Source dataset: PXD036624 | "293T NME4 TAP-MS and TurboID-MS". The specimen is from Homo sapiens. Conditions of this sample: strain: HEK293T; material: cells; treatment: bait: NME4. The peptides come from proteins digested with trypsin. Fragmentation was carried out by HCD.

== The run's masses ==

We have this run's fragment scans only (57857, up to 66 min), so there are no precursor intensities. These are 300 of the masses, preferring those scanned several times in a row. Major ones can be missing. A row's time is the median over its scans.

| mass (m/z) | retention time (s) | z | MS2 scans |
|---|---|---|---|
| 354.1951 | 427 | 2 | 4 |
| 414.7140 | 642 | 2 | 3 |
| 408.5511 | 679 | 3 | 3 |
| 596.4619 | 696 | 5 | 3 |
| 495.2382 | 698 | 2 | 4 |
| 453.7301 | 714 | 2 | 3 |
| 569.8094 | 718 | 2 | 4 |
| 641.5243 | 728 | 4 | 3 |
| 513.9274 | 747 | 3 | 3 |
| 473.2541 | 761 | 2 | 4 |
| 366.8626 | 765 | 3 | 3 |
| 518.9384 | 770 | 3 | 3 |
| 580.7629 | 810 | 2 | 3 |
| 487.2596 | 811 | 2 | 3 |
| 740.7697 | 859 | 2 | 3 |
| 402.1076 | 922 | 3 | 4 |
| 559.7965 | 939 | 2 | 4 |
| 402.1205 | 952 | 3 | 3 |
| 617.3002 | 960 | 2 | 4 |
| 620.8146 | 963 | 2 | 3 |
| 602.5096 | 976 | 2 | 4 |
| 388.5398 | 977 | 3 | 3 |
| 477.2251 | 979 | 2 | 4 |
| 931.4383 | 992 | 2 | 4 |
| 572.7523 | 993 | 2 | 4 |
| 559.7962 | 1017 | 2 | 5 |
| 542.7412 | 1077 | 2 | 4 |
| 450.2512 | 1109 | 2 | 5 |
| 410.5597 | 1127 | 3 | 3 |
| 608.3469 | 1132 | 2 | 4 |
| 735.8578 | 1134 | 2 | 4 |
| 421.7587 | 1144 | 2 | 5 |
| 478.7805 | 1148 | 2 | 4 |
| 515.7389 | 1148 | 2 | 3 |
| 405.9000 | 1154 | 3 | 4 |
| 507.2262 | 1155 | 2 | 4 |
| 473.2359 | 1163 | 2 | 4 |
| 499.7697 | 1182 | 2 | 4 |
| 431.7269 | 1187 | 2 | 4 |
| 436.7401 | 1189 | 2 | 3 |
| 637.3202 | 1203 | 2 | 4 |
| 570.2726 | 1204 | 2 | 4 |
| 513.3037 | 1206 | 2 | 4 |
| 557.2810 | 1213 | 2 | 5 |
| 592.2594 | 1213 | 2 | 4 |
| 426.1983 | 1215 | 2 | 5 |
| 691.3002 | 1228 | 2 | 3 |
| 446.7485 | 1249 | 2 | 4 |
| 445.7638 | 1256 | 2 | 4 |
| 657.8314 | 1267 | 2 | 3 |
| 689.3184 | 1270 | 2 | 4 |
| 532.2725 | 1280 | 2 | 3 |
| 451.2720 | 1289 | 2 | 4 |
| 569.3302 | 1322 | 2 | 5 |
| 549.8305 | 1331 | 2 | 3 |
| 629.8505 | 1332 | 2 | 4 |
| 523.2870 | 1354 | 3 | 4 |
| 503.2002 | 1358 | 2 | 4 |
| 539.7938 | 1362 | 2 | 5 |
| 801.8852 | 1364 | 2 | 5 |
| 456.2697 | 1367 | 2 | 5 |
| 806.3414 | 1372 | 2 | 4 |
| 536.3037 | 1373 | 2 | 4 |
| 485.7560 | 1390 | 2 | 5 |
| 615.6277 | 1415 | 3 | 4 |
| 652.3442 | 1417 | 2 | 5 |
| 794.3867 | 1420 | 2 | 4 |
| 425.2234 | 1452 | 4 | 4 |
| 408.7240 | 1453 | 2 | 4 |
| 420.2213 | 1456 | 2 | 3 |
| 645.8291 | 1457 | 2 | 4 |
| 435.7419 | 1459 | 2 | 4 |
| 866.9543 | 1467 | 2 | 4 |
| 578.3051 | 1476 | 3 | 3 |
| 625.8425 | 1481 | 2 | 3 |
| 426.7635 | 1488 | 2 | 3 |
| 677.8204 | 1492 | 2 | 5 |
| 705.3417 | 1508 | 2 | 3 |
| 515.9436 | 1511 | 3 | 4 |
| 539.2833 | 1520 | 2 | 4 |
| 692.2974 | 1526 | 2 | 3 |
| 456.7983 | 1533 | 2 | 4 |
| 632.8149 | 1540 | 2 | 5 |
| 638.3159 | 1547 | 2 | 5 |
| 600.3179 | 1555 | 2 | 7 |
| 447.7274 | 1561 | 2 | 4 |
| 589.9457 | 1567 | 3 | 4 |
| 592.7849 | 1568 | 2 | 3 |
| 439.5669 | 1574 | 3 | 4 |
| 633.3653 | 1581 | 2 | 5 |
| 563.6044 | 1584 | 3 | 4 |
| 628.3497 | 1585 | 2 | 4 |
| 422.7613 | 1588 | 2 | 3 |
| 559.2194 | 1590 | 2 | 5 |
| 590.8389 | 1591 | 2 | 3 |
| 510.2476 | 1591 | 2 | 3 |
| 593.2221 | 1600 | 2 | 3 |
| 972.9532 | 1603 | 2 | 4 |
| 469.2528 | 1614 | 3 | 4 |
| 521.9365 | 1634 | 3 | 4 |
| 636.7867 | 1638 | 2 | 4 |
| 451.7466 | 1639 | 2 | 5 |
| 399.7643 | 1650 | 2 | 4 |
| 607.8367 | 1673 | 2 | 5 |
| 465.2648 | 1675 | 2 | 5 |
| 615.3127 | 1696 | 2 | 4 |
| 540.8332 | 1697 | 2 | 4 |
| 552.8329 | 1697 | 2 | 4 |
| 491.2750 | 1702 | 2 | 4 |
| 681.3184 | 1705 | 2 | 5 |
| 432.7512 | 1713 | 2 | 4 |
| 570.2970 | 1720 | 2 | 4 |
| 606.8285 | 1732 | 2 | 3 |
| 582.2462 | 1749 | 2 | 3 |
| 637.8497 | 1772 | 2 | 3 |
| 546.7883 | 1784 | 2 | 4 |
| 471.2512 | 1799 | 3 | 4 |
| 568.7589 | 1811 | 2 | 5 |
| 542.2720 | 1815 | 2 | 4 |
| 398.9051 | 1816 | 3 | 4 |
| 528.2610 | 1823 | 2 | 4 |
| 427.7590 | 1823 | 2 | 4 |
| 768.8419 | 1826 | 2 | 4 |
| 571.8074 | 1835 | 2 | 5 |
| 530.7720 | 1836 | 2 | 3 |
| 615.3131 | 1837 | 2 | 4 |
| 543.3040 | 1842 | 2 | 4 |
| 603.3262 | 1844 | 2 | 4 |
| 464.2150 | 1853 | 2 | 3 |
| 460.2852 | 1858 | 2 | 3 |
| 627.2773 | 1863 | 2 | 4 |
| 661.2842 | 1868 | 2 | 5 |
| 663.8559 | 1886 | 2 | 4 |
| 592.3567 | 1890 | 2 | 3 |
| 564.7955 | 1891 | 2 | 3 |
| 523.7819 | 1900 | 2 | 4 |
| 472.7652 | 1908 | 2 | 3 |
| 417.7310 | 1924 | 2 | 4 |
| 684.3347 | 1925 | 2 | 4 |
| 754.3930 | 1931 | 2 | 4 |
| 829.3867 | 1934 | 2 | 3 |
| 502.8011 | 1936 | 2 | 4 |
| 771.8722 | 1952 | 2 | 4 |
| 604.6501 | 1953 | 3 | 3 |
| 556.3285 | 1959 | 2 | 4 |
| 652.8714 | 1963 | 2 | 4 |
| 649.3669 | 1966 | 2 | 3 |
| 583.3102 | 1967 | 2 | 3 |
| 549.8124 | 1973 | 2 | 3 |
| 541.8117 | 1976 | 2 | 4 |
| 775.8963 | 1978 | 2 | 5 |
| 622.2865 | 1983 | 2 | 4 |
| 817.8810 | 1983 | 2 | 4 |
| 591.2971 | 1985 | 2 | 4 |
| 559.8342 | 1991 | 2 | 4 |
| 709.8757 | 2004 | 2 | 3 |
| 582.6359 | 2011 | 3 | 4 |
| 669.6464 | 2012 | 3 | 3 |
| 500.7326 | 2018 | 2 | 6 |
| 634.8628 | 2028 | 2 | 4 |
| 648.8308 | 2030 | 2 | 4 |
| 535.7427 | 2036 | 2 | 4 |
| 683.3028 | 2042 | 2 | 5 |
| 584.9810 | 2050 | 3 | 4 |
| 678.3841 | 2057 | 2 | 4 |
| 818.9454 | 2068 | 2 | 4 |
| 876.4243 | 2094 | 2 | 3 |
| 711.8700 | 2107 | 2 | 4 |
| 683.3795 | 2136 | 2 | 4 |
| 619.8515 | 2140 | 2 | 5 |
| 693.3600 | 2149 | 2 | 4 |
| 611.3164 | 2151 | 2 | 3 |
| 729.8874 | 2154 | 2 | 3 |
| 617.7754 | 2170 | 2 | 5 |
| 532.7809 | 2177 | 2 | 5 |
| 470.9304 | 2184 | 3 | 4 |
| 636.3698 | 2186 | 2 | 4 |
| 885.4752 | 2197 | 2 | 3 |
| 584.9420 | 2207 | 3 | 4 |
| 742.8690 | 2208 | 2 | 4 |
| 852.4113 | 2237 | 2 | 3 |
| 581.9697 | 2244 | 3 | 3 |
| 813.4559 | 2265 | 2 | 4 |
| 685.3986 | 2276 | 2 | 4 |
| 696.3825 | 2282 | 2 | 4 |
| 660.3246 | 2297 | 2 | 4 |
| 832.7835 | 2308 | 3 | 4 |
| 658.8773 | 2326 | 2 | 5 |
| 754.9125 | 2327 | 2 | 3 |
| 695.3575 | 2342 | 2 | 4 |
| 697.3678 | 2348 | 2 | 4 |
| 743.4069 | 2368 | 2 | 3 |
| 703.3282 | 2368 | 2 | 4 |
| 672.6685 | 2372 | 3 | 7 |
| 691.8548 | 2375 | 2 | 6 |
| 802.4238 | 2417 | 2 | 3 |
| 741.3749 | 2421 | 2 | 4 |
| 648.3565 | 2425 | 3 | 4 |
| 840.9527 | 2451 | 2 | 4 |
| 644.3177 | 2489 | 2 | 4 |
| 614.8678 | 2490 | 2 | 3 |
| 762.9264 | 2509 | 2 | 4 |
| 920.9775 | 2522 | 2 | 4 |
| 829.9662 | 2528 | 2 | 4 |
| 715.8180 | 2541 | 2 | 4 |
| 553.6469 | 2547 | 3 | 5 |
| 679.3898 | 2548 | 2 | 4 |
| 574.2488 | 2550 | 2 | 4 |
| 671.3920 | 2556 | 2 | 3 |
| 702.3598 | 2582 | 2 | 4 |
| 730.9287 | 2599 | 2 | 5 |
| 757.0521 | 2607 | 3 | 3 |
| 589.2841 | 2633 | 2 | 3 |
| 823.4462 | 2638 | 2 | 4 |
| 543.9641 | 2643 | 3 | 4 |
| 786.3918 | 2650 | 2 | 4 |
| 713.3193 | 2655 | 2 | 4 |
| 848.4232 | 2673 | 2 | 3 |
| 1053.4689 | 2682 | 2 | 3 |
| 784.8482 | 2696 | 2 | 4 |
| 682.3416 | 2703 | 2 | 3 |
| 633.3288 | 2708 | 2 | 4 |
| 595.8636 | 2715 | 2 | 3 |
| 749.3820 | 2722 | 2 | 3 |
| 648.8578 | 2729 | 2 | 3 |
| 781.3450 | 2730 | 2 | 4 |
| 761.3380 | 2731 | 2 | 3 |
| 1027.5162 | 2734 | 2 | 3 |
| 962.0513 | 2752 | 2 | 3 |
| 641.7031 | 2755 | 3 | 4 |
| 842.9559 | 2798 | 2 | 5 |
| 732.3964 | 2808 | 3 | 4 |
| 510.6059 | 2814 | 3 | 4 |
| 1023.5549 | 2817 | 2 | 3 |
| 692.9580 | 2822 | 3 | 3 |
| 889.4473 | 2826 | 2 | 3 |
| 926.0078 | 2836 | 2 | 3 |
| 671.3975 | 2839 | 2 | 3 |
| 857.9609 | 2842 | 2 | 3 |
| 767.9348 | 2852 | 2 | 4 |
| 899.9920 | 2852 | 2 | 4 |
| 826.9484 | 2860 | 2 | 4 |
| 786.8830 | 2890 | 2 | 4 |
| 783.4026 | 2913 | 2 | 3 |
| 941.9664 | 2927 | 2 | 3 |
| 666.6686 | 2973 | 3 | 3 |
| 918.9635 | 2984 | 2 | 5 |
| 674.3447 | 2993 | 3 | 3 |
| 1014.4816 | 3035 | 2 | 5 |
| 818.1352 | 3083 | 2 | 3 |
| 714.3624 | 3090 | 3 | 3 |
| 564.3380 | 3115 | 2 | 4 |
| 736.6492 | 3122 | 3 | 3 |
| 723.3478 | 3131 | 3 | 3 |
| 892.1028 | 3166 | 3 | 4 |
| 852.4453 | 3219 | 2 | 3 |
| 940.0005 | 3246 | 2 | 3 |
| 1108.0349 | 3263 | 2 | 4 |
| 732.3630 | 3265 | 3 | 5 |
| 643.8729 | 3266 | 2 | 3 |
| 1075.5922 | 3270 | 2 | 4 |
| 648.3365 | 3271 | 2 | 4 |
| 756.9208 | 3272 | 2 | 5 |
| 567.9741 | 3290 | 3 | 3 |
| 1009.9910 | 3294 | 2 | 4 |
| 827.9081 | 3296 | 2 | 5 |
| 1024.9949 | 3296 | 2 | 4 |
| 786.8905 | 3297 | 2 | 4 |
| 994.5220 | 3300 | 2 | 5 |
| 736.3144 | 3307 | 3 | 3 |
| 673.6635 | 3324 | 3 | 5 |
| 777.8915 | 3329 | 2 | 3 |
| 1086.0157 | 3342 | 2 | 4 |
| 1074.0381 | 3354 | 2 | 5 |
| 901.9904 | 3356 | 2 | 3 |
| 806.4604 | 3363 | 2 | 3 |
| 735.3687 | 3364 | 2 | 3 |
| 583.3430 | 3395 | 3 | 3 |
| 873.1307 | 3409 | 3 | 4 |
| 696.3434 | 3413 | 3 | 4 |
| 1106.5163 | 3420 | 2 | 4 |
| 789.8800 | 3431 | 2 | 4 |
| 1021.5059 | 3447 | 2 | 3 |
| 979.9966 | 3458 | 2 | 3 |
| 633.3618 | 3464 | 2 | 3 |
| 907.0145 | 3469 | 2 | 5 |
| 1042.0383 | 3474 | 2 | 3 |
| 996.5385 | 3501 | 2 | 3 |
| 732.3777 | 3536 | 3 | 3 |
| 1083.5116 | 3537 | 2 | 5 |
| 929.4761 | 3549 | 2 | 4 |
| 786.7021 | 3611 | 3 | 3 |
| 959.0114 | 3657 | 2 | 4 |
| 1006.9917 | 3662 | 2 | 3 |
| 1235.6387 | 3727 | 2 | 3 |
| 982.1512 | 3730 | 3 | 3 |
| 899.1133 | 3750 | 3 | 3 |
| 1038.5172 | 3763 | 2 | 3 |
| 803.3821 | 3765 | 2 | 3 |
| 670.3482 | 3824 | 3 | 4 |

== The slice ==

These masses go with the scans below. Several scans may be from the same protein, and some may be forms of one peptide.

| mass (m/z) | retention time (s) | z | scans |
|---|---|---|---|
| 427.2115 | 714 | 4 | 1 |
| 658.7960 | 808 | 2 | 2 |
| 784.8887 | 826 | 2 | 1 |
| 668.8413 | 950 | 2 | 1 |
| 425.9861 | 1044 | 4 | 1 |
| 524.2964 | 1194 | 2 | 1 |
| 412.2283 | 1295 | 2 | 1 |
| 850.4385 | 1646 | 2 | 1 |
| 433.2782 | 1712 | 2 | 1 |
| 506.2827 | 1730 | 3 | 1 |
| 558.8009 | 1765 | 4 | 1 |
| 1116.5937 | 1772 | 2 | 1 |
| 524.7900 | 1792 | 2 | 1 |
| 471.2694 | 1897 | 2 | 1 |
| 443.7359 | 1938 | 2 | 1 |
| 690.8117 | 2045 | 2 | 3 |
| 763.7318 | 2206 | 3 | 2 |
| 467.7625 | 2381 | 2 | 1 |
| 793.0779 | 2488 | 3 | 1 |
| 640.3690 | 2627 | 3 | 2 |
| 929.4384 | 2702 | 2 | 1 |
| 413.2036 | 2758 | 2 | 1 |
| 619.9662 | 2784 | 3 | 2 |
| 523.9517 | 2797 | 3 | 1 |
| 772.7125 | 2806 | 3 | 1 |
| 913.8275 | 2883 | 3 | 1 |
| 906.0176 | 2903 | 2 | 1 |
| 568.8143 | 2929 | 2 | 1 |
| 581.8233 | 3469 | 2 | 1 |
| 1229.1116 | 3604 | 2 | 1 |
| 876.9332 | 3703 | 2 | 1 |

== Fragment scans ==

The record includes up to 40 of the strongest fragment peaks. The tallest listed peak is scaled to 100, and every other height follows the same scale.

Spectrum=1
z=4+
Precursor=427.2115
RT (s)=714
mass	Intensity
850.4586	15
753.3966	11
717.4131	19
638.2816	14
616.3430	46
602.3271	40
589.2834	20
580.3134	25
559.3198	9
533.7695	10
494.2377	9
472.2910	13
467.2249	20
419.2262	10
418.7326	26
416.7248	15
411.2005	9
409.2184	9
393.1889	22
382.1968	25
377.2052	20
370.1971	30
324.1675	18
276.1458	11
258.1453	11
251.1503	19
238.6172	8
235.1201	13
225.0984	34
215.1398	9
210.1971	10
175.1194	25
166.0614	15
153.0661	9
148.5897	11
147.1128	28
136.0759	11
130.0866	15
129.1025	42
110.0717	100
Matched peaks: 110.0717 is Imm-H; 175.1194 is y1; 225.0984 is b2; 235.1201 is PH internal; 324.1675 is b3; 377.2052 is y7²⁺; 393.1889 is b4-H2O; 411.2005 is b4; 416.7248 is y8-H2O²⁺; 472.2910 is y4; 494.2377 is b5-H2O; 533.7695 is y10²⁺; 559.3198 is y5; 589.2834 is y11-NH3²⁺; 616.3430 is y6; 753.3966 is y7; 850.4586 is y8
First choice: HSVSTQSEPHGSPISR
Match confidence: high, 99%

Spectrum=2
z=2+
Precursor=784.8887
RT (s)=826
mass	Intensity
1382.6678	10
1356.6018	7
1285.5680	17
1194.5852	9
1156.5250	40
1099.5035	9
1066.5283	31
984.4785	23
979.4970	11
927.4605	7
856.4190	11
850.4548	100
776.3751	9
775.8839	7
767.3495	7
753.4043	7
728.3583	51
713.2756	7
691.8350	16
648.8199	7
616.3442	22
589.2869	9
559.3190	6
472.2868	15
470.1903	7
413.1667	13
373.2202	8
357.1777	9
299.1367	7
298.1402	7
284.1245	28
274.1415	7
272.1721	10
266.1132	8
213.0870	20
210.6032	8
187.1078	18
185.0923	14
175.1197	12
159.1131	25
Relative to scan 1, the neutral mass is about 137.05 Da lighter. Shared peaks include scan 1's y1, y4, y5, y6, y7 and y8. Shifted by that mass: scan 1's b3 to 187.1078 (b2 here), b4 to 274.1415 (b3 here).
Matched peaks: 159.1131 is a2; 175.1197 is y1; 185.0923 is SP internal; 187.1078 is b2; 274.1415 is b3; 357.1777 is b4-H2O; 472.2868 is y4; 559.3190 is y5; 589.2869 is y11-NH3²⁺; 616.3442 is y6; 691.8350 is y13²⁺; 753.4043 is y7; 775.8839 is precursor-H2O²⁺; 776.3751 is precursor-NH3²⁺; 850.4548 is y8; 979.4970 is y9; 1066.5283 is y10; 1194.5852 is y11; 1382.6678 is y13
First choice: SVSTQSEPHGSPISR
Match confidence: high, 99%

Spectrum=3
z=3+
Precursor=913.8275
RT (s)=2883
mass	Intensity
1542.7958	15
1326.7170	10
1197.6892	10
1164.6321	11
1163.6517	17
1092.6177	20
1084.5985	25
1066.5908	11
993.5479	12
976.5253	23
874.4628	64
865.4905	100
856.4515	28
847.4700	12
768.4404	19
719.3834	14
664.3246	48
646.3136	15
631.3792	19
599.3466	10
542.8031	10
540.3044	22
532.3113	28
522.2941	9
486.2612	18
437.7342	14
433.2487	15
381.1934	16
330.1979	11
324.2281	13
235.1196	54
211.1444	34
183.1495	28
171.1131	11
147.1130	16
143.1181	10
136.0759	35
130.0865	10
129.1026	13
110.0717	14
Matched peaks: 110.0717 is Imm-H; 129.1026 is y1-H2O; 130.0865 is y1-NH3; 136.0759 is Imm-Y; 143.1181 is AV-CO internal; 147.1130 is y1; 171.1131 is AV internal; 183.1495 is PL-CO internal; 211.1444 is PL internal; 235.1196 is b2; 324.2281 is LPL internal; 381.1934 is b7²⁺; 433.2487 is y9²⁺; 437.7342 is b8²⁺; 486.2612 is b9²⁺; 532.3113 is y6; 540.3044 is PLITD internal; 542.8031 is b10²⁺; 599.3466 is b11²⁺; 631.3792 is y7; 646.3136 is b6-H2O; 664.3246 is b6; 768.4404 is y8; 856.4515 is b8-H2O; 865.4905 is y9; 874.4628 is b8; 976.5253 is y10-NH3; 993.5479 is y10; 1066.5908 is b10-H2O; 1084.5985 is b10; 1092.6177 is y11; 1163.6517 is y12; 1197.6892 is b11; 1326.7170 is y13; 1542.7958 is y15
First choice: HPLMGQPLPLITDYAVQPHVGTGAVK
Match confidence: high, 99%

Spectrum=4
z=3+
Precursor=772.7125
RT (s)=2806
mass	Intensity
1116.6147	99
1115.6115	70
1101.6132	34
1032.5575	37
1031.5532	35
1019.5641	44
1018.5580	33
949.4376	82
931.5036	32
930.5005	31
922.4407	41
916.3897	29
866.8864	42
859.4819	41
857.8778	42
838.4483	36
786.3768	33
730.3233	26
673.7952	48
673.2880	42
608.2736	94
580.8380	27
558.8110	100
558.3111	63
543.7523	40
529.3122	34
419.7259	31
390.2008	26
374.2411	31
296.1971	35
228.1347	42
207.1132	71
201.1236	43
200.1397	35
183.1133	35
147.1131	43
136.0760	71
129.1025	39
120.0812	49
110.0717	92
Matched peaks: 110.0717 is Imm-H; 129.1025 is y1-H2O; 136.0760 is Imm-Y; 147.1131 is y1; 374.2411 is y3; 543.7523 is b9²⁺; 608.2736 is b10²⁺; 673.2880 is b6; 786.3768 is b7; 949.4376 is b8
First choice: TREGNDLYHEM[Oxidation]IES[Dehydrated]GVINLK
Match confidence: very low, 20%
Competing matches: TREGNDLYHEM[Oxidation]IE[Dehydrated]SGVINLK (very low, 10%)

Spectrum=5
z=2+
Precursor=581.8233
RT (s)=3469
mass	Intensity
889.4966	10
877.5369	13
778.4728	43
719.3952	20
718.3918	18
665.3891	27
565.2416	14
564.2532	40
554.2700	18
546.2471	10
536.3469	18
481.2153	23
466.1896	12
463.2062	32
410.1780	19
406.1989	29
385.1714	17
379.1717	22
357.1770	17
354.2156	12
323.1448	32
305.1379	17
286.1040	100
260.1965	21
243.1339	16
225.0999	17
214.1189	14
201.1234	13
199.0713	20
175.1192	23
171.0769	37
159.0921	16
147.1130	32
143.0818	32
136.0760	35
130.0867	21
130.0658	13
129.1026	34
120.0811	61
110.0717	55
Matched peaks: 129.1026 is y1-H2O; 130.0867 is y1-NH3; 136.0760 is Imm-Y; 143.0818 is a2; 147.1130 is y1; 171.0769 is b2; 260.1965 is y2; 286.1040 is b3; 357.1770 is a4; 385.1714 is b4; 406.1989 is IEY internal; 536.3469 is y4; 665.3891 is y5; 778.4728 is y6; 877.5369 is y7
First choice: [Delta:H(2)C(2)]-SGDVIEYLLK
Match confidence: medium, 80%

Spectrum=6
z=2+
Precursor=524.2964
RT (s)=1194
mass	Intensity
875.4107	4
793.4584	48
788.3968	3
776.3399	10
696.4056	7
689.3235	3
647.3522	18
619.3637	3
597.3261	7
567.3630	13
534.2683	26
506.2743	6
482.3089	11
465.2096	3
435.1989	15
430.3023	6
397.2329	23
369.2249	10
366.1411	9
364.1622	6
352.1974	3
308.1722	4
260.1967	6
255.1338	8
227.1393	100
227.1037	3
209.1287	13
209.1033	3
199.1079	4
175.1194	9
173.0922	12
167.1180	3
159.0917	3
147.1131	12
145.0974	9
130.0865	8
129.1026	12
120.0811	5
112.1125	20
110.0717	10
Matched peaks: 110.0717 is Imm-H; 129.1026 is y1-H2O; 130.0865 is y1-NH3; 147.1131 is y1; 199.1079 is PE-CO internal; 209.1033 is HA internal; 227.1037 is PE internal; 227.1393 is a2; 255.1338 is b2; 260.1967 is y2; 308.1722 is HAV internal; 364.1622 is PEH internal; 397.2329 is y7²⁺; 430.3023 is y4; 435.1989 is PEHA internal; 534.2683 is PEHAV internal; 567.3630 is y5; 647.3522 is PEHAVL internal; 689.3235 is b6; 696.4056 is y6; 788.3968 is b7; 793.4584 is y7
First choice: [Delta:H(2)C(2)]-DLPEHAVLK
Match confidence: medium, 80%

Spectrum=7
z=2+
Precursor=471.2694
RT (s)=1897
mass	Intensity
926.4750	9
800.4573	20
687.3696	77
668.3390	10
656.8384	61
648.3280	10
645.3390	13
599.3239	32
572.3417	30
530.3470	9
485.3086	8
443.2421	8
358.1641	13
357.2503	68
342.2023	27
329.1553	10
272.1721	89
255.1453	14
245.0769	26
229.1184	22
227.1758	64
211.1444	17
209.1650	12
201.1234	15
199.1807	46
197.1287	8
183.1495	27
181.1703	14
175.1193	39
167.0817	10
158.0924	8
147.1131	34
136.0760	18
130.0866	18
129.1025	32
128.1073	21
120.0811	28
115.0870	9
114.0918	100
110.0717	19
Matched peaks: 114.0918 is a1; 129.1025 is y1-H2O; 130.0866 is y1-NH3; 147.1131 is y1; 183.1495 is PI-CO internal; 201.1234 is LD-CO internal; 211.1444 is PI internal; 227.1758 is a2; 229.1184 is LD internal; 342.2023 is a3; 357.2503 is y3; 485.3086 is y5; 572.3417 is y6; 687.3696 is y7; 800.4573 is y8
First choice: [Acetyl]-VLDSGAPIK
Match confidence: fairly high, 90%

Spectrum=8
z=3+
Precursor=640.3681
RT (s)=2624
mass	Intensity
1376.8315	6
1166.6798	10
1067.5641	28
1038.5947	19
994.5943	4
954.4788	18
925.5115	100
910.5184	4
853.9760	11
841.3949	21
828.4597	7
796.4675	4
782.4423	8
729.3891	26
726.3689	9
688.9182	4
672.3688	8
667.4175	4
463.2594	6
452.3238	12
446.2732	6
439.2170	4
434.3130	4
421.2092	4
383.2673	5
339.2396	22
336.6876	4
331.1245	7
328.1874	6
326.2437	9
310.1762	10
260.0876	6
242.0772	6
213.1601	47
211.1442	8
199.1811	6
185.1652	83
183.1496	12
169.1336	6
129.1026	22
Matched peaks: 183.1496 is PI-CO internal; 185.1652 is a2; 211.1442 is PI internal; 213.1601 is b2; 242.0772 is DSG-H2O internal; 260.0876 is DSG internal; 310.1762 is b3-H2O; 328.1874 is b3; 331.1245 is DSGA internal; 336.6876 is y6²⁺; 339.2396 is PIK internal; 446.2732 is y4; 452.3238 is PIKI internal; 463.2594 is y9²⁺; 672.3688 is y6; 688.9182 is y13²⁺; 729.3891 is y7; 796.4675 is y16²⁺; 828.4597 is y8; 853.9760 is y17²⁺; 910.5184 is y18²⁺; 925.5115 is y9; 994.5943 is b10; 1038.5947 is y10; 1376.8315 is y13
First choice: VLDSGAPIKIPVGPETLGR
Match confidence: fairly high, 90%

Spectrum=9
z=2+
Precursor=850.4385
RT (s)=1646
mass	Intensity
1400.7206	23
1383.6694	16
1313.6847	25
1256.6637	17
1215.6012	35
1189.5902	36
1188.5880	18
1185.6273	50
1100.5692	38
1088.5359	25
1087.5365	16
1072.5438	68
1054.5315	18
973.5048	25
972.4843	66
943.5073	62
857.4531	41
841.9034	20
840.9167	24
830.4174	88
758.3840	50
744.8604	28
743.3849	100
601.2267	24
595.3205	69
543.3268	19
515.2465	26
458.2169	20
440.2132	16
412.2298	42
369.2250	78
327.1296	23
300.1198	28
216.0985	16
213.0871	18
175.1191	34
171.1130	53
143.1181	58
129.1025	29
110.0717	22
Matched peaks: 110.0717 is Imm-H; 129.1025 is y1-H2O; 143.1181 is a2; 171.1130 is b2; 216.0985 is SGA internal; 412.2298 is y3; 515.2465 is b6; 743.3849 is y6; 830.4174 is y7; 943.5073 is y8; 1072.5438 is y9; 1185.6273 is y10; 1256.6637 is y11; 1313.6847 is y12; 1400.7206 is y13
First choice: AVESGALELSPSFHQK
Match confidence: high, 99%

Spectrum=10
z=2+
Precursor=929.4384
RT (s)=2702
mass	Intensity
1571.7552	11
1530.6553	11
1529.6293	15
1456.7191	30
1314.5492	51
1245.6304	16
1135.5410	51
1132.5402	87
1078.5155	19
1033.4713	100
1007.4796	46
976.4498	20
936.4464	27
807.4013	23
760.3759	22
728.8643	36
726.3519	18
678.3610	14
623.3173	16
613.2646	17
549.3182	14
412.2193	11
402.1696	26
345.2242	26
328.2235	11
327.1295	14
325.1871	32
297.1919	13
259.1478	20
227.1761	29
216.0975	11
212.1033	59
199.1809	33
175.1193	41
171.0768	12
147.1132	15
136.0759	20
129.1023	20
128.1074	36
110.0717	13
Matched peaks: 110.0717 is Imm-H; 128.1074 is a1; 136.0759 is Imm-Y; 175.1193 is y1; 212.1033 is PN internal; 259.1478 is a2; 325.1871 is PNI internal; 327.1295 is DPN internal; 345.2242 is y3; 402.1696 is b3; 613.2646 is b5; 623.3173 is y5; 726.3519 is b6; 728.8643 is y13²⁺; 760.3759 is y6; 807.4013 is b7-H2O; 976.4498 is y8; 1033.4713 is y9; 1132.5402 is y10; 1245.6304 is y11; 1456.7191 is y13; 1571.7552 is y14
First choice: [Acetyl]-IMDPNIVGSEHYDVAR
Match confidence: fairly high, 85%

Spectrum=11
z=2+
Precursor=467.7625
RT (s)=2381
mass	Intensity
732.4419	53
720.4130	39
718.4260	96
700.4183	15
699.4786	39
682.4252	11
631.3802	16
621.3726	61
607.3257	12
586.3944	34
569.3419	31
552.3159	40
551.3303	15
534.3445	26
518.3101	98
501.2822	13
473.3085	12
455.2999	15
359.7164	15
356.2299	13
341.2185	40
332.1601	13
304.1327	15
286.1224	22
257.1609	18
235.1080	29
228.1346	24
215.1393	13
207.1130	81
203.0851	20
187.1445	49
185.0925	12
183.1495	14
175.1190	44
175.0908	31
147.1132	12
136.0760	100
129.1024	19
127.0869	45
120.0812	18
Matched peaks: 136.0760 is Imm-Y; 175.1190 is y1; 207.1130 is a2; 235.1080 is b2; 332.1601 is b3; 700.4183 is y7
First choice: YAPKAASAR
Match confidence: low, 40%
Competing matches: TNSISRQK isolated at M+1 (very low, 30%)
Looks chimeric with: KQVVNIPSFIVR (3+), giving 257.1609 is b2; 356.2299 is b3; 455.2999 is b4; 569.3419 is b5; 621.3726 is y5; 682.4252 is b6; 718.4260 is y6

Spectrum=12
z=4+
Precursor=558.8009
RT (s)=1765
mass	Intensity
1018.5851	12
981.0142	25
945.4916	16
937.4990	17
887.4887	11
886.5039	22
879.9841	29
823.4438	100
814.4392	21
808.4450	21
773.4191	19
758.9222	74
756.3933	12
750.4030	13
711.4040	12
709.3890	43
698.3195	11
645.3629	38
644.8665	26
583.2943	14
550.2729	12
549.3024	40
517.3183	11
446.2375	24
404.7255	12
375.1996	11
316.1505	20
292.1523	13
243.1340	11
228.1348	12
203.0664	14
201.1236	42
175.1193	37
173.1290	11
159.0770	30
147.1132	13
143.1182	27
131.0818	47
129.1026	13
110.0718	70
Matched peaks: 110.0718 is Imm-H; 131.0818 is a2; 159.0770 is b2; 173.1290 is IS-CO internal; 175.1193 is y1; 201.1236 is IS internal; 203.0664 is SD internal; 243.1340 is IE internal; 316.1505 is ISD internal; 404.7255 is y7²⁺; 549.3024 is y14³⁺; 644.8665 is y11²⁺; 645.3629 is y11²⁺ M+1; 709.3890 is y12²⁺; 750.4030 is y13-NH3²⁺; 758.9222 is y13²⁺; 808.4450 is y7; 814.4392 is y14-H2O²⁺; 823.4438 is y14²⁺; 879.9841 is y15²⁺; 937.4990 is y16²⁺; 981.0142 is y17²⁺; 1018.5851 is y9
First choice: SAISDIEVENRPLPGHTQLR
Match confidence: high, 99%

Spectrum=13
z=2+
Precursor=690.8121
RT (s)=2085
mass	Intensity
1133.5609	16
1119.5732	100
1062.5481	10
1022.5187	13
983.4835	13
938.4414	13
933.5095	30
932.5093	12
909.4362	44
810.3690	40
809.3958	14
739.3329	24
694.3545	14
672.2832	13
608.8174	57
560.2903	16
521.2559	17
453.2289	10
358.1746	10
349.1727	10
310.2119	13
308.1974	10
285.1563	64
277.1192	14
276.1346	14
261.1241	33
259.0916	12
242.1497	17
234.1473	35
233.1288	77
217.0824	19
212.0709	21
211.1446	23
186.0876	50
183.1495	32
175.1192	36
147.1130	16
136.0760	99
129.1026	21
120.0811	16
Matched peaks: 120.0811 is Imm-F; 175.1192 is y1; 453.2289 is y3; 809.3958 is y6; 938.4414 is y7
First choice: QNAEELQDFMR
Match confidence: fairly high, 90%
Looks chimeric with: YPPIVASMTADSK (2+), giving 147.1130 is y1; 261.1241 is b2; 349.1727 is y3; 358.1746 is b3; 521.2559 is y5; 739.3329 is y7; 810.3690 is y8; 909.4362 is y9; 1022.5187 is y10; 1119.5732 is y11

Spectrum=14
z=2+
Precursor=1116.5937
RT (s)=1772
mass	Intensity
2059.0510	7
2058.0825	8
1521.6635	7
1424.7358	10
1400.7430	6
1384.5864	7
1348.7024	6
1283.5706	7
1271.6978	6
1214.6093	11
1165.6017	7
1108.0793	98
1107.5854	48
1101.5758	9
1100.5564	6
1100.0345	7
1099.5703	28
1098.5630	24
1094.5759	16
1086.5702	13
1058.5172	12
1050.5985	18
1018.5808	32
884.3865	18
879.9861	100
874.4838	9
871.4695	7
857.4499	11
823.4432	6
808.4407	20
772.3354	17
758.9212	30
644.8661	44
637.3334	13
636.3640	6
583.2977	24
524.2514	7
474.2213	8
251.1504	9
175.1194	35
Same neutral mass as scan 12, in a different charge state and at about the same time. Shared peaks include that scan's y1, y7, y9, y11²⁺, y13²⁺, y14²⁺ and y15²⁺.
Matched peaks: 175.1194 is y1; 474.2213 is b5; 636.3640 is y5-H2O; 644.8661 is y11²⁺; 758.9212 is y13²⁺; 808.4407 is y7; 823.4432 is y14²⁺; 871.4695 is y15-NH3²⁺; 879.9861 is y15²⁺; 1018.5808 is y9; 1107.5854 is precursor-H2O²⁺; 1108.0793 is precursor-NH3²⁺; 1214.6093 is b11; 1271.6978 is y11-NH3; 1400.7430 is y12-NH3; 1424.7358 is b13; 2058.0825 is b19
First choice: SAISDIEVENRPLPGHTQLR
Match confidence: fairly high, 90%

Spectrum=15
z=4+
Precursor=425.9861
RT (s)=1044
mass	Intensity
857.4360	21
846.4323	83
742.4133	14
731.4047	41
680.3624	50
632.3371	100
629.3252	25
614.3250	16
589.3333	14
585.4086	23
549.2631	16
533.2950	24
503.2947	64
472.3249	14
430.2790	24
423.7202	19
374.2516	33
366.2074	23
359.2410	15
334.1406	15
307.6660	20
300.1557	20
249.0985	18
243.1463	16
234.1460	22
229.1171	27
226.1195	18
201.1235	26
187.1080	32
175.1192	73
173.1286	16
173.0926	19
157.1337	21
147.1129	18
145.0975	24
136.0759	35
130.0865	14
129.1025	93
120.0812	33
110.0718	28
Matched peaks: 173.1286 is a2; 175.1192 is y1; 201.1235 is b2; 229.1171 is VE internal; 243.1463 is y4-H2O²⁺; 300.1557 is VEA internal; 307.6660 is y5-H2O²⁺; 366.2074 is y6²⁺; 374.2516 is y3; 423.7202 is y7²⁺; 503.2947 is y4; 614.3250 is y5-H2O; 632.3371 is y5; 731.4047 is y6; 742.4133 is b7; 846.4323 is y7
First choice: LSNKVEAIDVEEAKR
Match confidence: high, 99%

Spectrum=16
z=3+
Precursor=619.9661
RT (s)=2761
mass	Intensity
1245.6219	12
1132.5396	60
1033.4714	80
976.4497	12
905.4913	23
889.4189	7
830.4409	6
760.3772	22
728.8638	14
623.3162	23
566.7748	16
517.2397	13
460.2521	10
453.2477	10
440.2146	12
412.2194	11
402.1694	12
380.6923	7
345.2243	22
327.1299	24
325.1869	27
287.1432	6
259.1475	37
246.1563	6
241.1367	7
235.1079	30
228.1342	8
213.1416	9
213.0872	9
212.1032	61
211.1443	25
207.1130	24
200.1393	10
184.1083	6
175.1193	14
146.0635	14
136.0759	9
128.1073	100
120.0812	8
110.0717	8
The same neutral mass as scan 10, in a different charge state. A modification may sit on another residue here, which would move the fragments between the two sites. The peaks in common include that scan's y3, y5, y6, y8, y9, y10, y11 and y13²⁺.
Matched peaks: 110.0717 is Imm-H; 136.0759 is Imm-Y; 175.1193 is y1; 184.1083 is PN-CO internal; 200.1393 is NI-CO internal; 212.1032 is PN internal; 213.0872 is DP internal; 228.1342 is NI internal; 246.1563 is y2; 259.1475 is a2; 287.1432 is b2; 325.1869 is PNI internal; 327.1299 is DPN internal; 345.2243 is y3; 380.6923 is y6²⁺; 402.1694 is b3; 440.2146 is DPNI internal; 460.2521 is y4; 517.2397 is y9²⁺; 566.7748 is y10²⁺; 623.3162 is y5; 728.8638 is y13²⁺; 760.3772 is y6; 889.4189 is y7; 976.4497 is y8; 1033.4714 is y9; 1132.5396 is y10; 1245.6219 is y11
First choice: [Delta:H(2)C(2)]-IM[Oxidation]DPNIVGSEHYDVAR
Match confidence: fairly high, 90%

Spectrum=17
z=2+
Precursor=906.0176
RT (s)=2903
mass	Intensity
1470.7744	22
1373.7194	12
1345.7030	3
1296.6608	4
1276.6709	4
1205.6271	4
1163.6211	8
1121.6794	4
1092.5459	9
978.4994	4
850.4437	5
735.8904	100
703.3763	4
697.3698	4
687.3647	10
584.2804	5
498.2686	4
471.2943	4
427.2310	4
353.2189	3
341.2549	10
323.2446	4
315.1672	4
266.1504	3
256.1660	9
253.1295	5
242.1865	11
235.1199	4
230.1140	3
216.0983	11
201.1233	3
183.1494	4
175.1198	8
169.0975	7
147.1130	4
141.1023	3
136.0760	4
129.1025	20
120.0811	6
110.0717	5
Matched peaks: 120.0811 is Imm-F; 141.1023 is PA-CO internal; 169.0975 is PA internal; 175.1198 is y1; 230.1140 is TQ internal; 242.1865 is b2; 266.1504 is PPA internal; 323.2446 is b3-H2O; 341.2549 is b3; 427.2310 is AINQ internal; 687.3647 is y12²⁺; 703.3763 is y6; 735.8904 is y13²⁺; 850.4437 is y7; 978.4994 is y8; 1092.5459 is y9; 1205.6271 is y10; 1276.6709 is y11; 1373.7194 is y12; 1470.7744 is y13
First choice: LKVPPAINQFTQALDR
Match confidence: high, 99%

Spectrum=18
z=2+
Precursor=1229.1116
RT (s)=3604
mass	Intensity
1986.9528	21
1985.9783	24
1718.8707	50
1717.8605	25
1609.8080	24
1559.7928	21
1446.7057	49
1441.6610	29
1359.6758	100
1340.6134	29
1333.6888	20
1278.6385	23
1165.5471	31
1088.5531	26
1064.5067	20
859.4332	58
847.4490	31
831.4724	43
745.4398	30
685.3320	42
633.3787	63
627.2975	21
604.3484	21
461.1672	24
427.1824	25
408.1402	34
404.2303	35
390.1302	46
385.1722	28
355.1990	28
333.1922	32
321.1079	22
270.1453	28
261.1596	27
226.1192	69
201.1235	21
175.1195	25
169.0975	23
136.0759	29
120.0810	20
Matched peaks: 120.0810 is Imm-F; 175.1195 is y1; 427.1824 is PAEE internal; 627.2975 is PAEELS internal; 745.4398 is y6; 1088.5531 is y9; 1359.6758 is y12; 1446.7057 is y13; 1559.7928 is y14; 1985.9783 is y18
First choice: FVPQPAEELSPSSPMDAWILSR
Match confidence: fairly high, 90%

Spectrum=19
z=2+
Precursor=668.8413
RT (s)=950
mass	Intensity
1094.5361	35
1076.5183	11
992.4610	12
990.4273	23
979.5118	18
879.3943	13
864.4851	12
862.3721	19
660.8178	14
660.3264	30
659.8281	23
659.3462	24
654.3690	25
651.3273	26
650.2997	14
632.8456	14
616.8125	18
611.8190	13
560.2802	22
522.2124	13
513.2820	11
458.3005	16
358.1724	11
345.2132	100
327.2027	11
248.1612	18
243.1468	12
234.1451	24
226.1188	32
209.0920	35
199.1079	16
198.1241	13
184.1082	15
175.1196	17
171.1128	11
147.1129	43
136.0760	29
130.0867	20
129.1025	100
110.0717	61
Matched peaks: 129.1025 is y1-H2O; 130.0867 is y1-NH3; 136.0760 is Imm-Y; 147.1129 is y1; 171.1128 is PT-CO internal; 199.1079 is PT internal; 226.1188 is b2-NH3; 243.1468 is b2; 248.1612 is y2; 327.2027 is y3-H2O; 345.2132 is y3; 358.1724 is b3; 458.3005 is y4; 611.8190 is y11²⁺; 659.8281 is precursor-H2O²⁺; 660.3264 is precursor-NH3²⁺; 864.4851 is y8; 879.3943 is b8; 979.5118 is y9; 992.4610 is b9; 1076.5183 is y10-H2O; 1094.5361 is y10
First choice: NKDDTAAYLPTK
Match confidence: high, 99%

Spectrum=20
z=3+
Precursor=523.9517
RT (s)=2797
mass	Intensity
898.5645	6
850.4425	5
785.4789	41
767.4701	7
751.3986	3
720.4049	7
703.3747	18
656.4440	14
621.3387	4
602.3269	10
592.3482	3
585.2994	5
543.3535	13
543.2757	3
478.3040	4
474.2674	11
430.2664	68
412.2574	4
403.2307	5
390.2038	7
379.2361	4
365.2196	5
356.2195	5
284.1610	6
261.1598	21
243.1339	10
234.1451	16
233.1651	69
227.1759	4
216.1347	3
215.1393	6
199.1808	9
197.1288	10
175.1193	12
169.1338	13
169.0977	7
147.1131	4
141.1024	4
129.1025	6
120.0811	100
Against scan 17, this peptide measures about 241.19 Da lighter. Shared peaks include that scan's y1, y6 and y7.
Matched peaks: 120.0811 is Imm-F; 169.1338 is a2; 175.1193 is y1; 197.1288 is b2; 365.2196 is b4; 379.2361 is PPAI internal; 403.2307 is y3; 474.2674 is y4; 478.3040 is b5; 585.2994 is y5-NH3; 592.3482 is b6; 602.3269 is y5; 621.3387 is PPAINQ internal; 703.3747 is y6; 720.4049 is b7; 850.4425 is y7
First choice: VPPAINQFTQALDR
Match confidence: high, 99%
Looks chimeric with: FLELLPVSK (2+), giving 147.1131 is y1; 234.1451 is y2; 261.1598 is b2; 390.2038 is b3; 430.2664 is y4; 543.3535 is y5; 785.4789 is y7; 898.5645 is y8

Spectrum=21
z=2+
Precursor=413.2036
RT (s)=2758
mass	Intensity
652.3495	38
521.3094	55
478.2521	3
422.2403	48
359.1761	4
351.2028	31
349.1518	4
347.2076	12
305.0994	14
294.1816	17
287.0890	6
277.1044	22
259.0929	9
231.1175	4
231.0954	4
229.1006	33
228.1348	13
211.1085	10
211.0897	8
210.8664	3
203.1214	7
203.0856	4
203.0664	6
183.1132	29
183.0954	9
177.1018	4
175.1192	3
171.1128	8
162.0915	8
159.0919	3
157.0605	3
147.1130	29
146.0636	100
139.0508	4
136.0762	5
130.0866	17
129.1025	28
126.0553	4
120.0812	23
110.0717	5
Matched peaks: 120.0812 is Imm-F; 129.1025 is y1-H2O; 130.0866 is y1-NH3; 146.0636 is a1; 147.1130 is y1; 171.1128 is VA internal; 203.1214 is MV-CO internal; 228.1348 is VAG internal; 231.1175 is MV internal; 277.1044 is a2; 287.0890 is b2-H2O; 294.1816 is y2; 305.0994 is b2; 351.2028 is y3; 359.1761 is MVAG internal; 422.2403 is y4; 521.3094 is y5; 652.3495 is y6
First choice: [Acetyl]-MMVAGFK
Match confidence: medium, 80%

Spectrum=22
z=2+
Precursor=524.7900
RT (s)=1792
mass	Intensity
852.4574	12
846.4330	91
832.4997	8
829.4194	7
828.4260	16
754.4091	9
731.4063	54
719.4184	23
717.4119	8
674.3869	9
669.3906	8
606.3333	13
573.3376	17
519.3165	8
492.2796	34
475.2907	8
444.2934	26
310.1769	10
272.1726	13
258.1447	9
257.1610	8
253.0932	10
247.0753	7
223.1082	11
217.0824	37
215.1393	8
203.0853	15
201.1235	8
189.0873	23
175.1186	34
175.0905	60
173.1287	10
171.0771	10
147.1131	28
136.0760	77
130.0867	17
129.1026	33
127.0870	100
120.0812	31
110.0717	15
Matched peaks: 129.1026 is y1-H2O; 130.0867 is y1-NH3; 147.1131 is y1; 189.0873 is a2; 217.0824 is b2; 257.1610 is y2-H2O; 258.1447 is y2-NH3; 475.2907 is y4; 606.3333 is y5; 719.4184 is y6; 832.4997 is y7
First choice: SEILMSLQK
Match confidence: high, 99%

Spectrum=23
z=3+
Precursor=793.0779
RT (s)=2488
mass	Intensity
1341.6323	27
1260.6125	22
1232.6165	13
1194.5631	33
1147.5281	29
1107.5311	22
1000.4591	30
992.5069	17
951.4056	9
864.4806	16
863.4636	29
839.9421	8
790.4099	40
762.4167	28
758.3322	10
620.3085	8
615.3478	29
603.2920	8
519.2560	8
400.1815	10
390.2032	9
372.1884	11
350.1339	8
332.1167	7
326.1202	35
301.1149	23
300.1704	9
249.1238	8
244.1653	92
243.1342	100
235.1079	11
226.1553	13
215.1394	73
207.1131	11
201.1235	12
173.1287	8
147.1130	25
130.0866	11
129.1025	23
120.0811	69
Matched peaks: 129.1025 is y1-H2O; 130.0866 is y1-NH3; 147.1130 is y1; 301.1149 is b3; 372.1884 is a4; 400.1815 is b4; 790.4099 is y16²⁺; 839.9421 is y17²⁺
First choice: GDQVLWVPGSDHAGIATQAVVEK
Match confidence: low, 60%

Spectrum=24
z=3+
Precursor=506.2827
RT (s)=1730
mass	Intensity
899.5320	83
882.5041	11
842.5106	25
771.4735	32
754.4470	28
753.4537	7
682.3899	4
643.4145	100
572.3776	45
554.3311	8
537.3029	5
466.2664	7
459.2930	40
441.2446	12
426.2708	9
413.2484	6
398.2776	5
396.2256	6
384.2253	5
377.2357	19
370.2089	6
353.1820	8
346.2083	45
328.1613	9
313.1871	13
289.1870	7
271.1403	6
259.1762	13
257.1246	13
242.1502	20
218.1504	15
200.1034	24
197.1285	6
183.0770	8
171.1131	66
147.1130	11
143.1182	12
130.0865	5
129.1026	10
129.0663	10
Matched peaks: 129.1026 is y1-H2O; 130.0865 is y1-NH3; 147.1130 is y1; 183.0770 is b2-NH3; 200.1034 is b2; 257.1246 is b3; 353.1820 is b4-NH3; 370.2089 is b4
First choice: QAGIRVIMITGDNK isolated at M+1
Match confidence: low, 60%

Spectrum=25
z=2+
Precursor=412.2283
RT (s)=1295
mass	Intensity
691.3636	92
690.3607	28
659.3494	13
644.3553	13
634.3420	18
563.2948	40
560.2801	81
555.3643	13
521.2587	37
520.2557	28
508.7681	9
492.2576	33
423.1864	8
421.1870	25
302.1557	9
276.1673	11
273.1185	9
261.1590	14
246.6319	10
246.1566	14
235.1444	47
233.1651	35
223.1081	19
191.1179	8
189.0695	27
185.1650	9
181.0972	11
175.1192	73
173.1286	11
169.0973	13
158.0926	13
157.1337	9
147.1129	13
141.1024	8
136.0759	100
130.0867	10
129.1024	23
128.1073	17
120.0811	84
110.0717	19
Matched peaks: 120.0811 is Imm-F; 136.0759 is Imm-Y; 158.0926 is y1-NH3; 175.1192 is y1; 233.1651 is a2; 246.6319 is y4²⁺; 261.1590 is b2; 492.2576 is y4; 563.2948 is y5; 659.3494 is y6-NH3
First choice: FLAPYGR
Match confidence: fairly high, 85%

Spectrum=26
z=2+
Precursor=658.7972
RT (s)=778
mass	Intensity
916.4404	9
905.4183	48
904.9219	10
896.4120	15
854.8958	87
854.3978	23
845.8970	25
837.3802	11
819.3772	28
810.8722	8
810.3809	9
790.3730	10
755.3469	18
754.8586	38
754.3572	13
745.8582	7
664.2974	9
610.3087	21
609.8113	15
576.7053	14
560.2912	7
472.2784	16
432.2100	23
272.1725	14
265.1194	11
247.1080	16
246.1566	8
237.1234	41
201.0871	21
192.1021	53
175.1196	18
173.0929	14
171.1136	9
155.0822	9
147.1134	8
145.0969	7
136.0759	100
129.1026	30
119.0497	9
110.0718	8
Matched peaks: 129.1026 is y1-H2O; 147.1134 is y1; 173.0929 is a2; 201.0871 is b2; 472.2784 is y4; 916.4404 is y8
First choice: EAAEEEGEPEVK
Match confidence: fairly high, 90%

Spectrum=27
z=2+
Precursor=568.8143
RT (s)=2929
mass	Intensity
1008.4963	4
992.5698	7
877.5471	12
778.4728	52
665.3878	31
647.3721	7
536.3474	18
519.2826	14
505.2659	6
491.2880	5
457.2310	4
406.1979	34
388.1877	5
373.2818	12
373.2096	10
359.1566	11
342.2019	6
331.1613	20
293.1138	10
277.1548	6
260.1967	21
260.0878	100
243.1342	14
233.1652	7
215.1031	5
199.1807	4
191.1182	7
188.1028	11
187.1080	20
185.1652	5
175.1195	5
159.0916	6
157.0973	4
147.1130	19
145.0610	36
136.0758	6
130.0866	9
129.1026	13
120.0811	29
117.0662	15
Matched peaks: 117.0662 is a2; 129.1026 is y1-H2O; 130.0866 is y1-NH3; 136.0758 is Imm-Y; 145.0610 is b2; 147.1130 is y1; 187.1080 is DV-CO internal; 215.1031 is DV internal; 243.1342 is IE internal; 260.0878 is b3; 260.1967 is y2; 277.1548 is YL internal; 293.1138 is EY internal; 331.1613 is a4; 342.2019 is VIE internal; 359.1566 is b4; 373.2818 is y3; 388.1877 is IEY-H2O internal; 406.1979 is IEY internal; 457.2310 is DVIE internal; 505.2659 is VIEY internal; 519.2826 is IEYL internal; 536.3474 is y4; 647.3721 is y5-H2O; 665.3878 is y5; 778.4728 is y6; 877.5471 is y7; 992.5698 is y8
First choice: SGDVIEYLLK
Match confidence: high, 99%

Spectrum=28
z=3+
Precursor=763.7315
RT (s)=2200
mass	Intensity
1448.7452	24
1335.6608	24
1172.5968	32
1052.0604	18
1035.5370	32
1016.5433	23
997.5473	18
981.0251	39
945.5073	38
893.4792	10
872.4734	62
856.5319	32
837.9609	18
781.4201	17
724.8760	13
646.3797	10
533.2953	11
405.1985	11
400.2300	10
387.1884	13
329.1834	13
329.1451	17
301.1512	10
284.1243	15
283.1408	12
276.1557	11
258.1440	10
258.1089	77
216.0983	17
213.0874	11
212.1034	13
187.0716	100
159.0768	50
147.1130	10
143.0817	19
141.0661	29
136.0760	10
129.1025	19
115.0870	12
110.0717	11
Matched peaks: 110.0717 is Imm-H; 115.0870 is AA-CO internal; 129.1025 is y1-H2O; 136.0760 is Imm-Y; 143.0817 is AA internal; 147.1130 is y1; 159.0768 is a2; 187.0716 is b2; 216.0983 is SQ internal; 258.1089 is b3; 258.1440 is y2-H2O; 276.1557 is y2; 301.1512 is a4; 329.1451 is b4; 329.1834 is SQL internal; 387.1884 is y3-H2O; 405.1985 is y3; 533.2953 is y4; 646.3797 is y5; 724.8760 is y11²⁺; 781.4201 is y12²⁺; 837.9609 is y13²⁺; 872.4734 is y7; 893.4792 is y14-NH3²⁺; 945.5073 is y15²⁺; 981.0251 is y16²⁺; 1016.5433 is y17²⁺; 1035.5370 is y8; 1052.0604 is y18²⁺; 1172.5968 is y9; 1335.6608 is y10; 1448.7452 is y11
First choice: GEAAASQLILYHYPELKEEK
Match confidence: high, 99%

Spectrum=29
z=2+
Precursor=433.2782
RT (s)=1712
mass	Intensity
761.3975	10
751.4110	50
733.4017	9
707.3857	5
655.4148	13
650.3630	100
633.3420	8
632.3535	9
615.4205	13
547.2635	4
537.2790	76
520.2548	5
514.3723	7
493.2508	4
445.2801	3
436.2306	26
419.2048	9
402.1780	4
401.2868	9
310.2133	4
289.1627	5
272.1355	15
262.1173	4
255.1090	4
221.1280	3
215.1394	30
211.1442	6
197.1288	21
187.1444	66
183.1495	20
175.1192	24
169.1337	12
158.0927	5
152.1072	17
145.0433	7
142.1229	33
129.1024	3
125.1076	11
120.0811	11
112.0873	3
Matched peaks: 129.1024 is y1-H2O; 183.1495 is a2; 211.1442 is b2; 445.2801 is y4; 655.4148 is y6
First choice: LPPLIGQK
Match confidence: fairly high, 90%
Looks chimeric with: LTLTFNR (2+), giving 175.1192 is y1; 215.1394 is b2; 289.1627 is y2; 436.2306 is y3; 537.2790 is y4; 650.3630 is y5; 751.4110 is y6

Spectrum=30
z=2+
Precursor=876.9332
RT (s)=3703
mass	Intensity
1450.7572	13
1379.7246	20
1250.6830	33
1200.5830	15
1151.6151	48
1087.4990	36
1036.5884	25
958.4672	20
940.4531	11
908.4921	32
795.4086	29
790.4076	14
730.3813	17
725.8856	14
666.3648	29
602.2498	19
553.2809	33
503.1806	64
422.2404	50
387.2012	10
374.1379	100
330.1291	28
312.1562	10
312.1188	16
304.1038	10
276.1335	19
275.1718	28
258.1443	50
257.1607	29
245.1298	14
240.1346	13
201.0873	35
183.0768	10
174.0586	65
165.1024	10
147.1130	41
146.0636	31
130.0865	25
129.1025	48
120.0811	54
Matched peaks: 120.0811 is Imm-F; 129.1025 is y1-H2O; 130.0865 is y1-NH3; 146.0636 is a1; 147.1130 is y1; 174.0586 is b1; 183.0768 is EA-H2O internal; 201.0873 is EA internal; 245.1298 is LM internal; 257.1607 is y2-H2O; 258.1443 is y2-NH3; 275.1718 is y2; 276.1335 is FQ internal; 312.1188 is EAE-H2O internal; 330.1291 is EAE internal; 374.1379 is b3; 422.2404 is y3; 503.1806 is b4; 553.2809 is y4; 602.2498 is b5; 666.3648 is y5; 725.8856 is y12²⁺; 790.4076 is y13²⁺; 795.4086 is y6; 908.4921 is y7; 940.4531 is b8-H2O; 1036.5884 is y8; 1087.4990 is b9; 1151.6151 is y9; 1200.5830 is b10; 1250.6830 is y10; 1379.7246 is y11; 1450.7572 is y12
First choice: [Acetyl]-MEAEVDKLELMFQK
Match confidence: high, 99%

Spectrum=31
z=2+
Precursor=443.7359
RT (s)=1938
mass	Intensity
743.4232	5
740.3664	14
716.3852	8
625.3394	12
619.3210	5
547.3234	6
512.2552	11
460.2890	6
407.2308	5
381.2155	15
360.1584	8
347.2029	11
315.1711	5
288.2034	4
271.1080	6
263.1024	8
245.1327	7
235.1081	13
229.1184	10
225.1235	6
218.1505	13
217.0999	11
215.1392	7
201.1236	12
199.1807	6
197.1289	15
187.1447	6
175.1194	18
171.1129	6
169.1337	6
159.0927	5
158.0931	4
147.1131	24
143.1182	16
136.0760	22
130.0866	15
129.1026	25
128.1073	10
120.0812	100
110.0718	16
Matched peaks: 158.0931 is y1-NH3; 175.1194 is y1; 197.1289 is a2; 225.1235 is b2; 347.2029 is y3; 460.2890 is y4; 547.3234 is y5
First choice: [Gln->pyro-Glu]-QLDSLTAR
Match confidence: fairly high, 90%

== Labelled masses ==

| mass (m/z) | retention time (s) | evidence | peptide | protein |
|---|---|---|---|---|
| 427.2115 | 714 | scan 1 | HSVSTQSEPHGSPISR | VARS2 |
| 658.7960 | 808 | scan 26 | EAAEEEGEPEVK | TDP2 |
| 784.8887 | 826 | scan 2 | SVSTQSEPHGSPISR | VARS2 |
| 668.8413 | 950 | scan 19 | NKDDTAAYLPTK | HEATR5B |
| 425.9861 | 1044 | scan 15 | LSNKVEAIDVEEAKR | MCM4 |
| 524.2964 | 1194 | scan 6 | [Delta:H(2)C(2)]-DLPEHAVLK (uncertain) | HNRNPU, if the peptide is right |
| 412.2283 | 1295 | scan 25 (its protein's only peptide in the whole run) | FLAPYGR | GTPBP8 (rests on one peptide) |
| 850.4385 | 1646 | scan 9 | AVESGALELSPSFHQK | VARS2 |
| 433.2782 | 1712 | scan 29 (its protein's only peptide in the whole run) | LPPLIGQK | GSAP (rests on one peptide) |
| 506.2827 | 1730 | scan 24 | QAGIRVIMITGDNK isolated at M+1 (uncertain) | ATP2A2, if the peptide is right |
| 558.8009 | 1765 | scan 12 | SAISDIEVENRPLPGHTQLR | VARS2 |
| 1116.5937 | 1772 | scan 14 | SAISDIEVENRPLPGHTQLR | VARS2 |
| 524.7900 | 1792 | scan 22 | SEILMSLQK | HEATR5B |
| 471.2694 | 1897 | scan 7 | [Acetyl]-VLDSGAPIK | ATP5F1B |
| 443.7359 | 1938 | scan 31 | [Gln->pyro-Glu]-QLDSLTAR | VARS2 |
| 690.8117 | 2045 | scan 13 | QNAEELQDFMR | RPAP3 |
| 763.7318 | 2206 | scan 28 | GEAAASQLILYHYPELKEEK | ATPAF1 |
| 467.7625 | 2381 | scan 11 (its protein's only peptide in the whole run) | YAPKAASAR (only a guess) | MANF, if the peptide is right (rests on one peptide) |
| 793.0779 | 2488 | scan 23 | GDQVLWVPGSDHAGIATQAVVEK (uncertain) | VARS2, if the peptide is right |
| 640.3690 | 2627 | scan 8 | VLDSGAPIKIPVGPETLGR | ATP5F1B |
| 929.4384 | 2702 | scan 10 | [Acetyl]-IMDPNIVGSEHYDVAR | ATP5F1B |
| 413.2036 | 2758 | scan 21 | [Acetyl]-MMVAGFK (uncertain) | HNRNPU, if the peptide is right |
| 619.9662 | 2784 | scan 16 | [Delta:H(2)C(2)]-IM[Oxidation]DPNIVGSEHYDVAR | ATP5F1B |
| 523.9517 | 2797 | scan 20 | VPPAINQFTQALDR | RPL7A |
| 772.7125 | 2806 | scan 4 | TREGNDLYHEM[Oxidation]IES[Dehydrated]GVINLK (only a guess) | ATP5F1B, if the peptide is right |
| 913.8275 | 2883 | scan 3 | HPLMGQPLPLITDYAVQPHVGTGAVK | VARS2 |
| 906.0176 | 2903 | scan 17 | LKVPPAINQFTQALDR | RPL7A |
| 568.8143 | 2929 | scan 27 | SGDVIEYLLK | VARS2 |
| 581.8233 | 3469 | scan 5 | [Delta:H(2)C(2)]-SGDVIEYLLK (uncertain) | VARS2, if the peptide is right |
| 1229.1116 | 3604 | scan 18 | FVPQPAEELSPSSPMDAWILSR | VARS2 |
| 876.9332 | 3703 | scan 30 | [Acetyl]-MEAEVDKLELMFQK | SKA2 |

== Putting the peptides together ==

- Scans 1, 2, 3, 9, 12, 14, 18, 27 and 31: 8 peptides of Valine--tRNA ligase, mitochondrial (VARS2, Q5ST30). These scans cover residues 26-41, 285-304, 367-392, 468-477, 494-509, 764-785 and 1009-1016 of its 1063 residues. Scans 5 and 23 may belong here too.
- Scans 7, 8, 10 and 16: 3 peptides of ATP synthase F(1) complex subunit beta, mitochondrial (ATP5F1B, P06576). These scans cover residues 125-143 and 407-422 of its 529 residues. Scan 4 may belong here too.
- Scans 17 and 20: 2 peptides of Large ribosomal subunit protein eL8 (RPL7A, P62424). These scans cover residues 74-89 of its 266 residues.
- Scans 19 and 22: 2 peptides of HEAT repeat-containing protein 5B (HEATR5B, Q9P2D3). These scans cover residues 101-112 and 154-162 of its 2071 residues.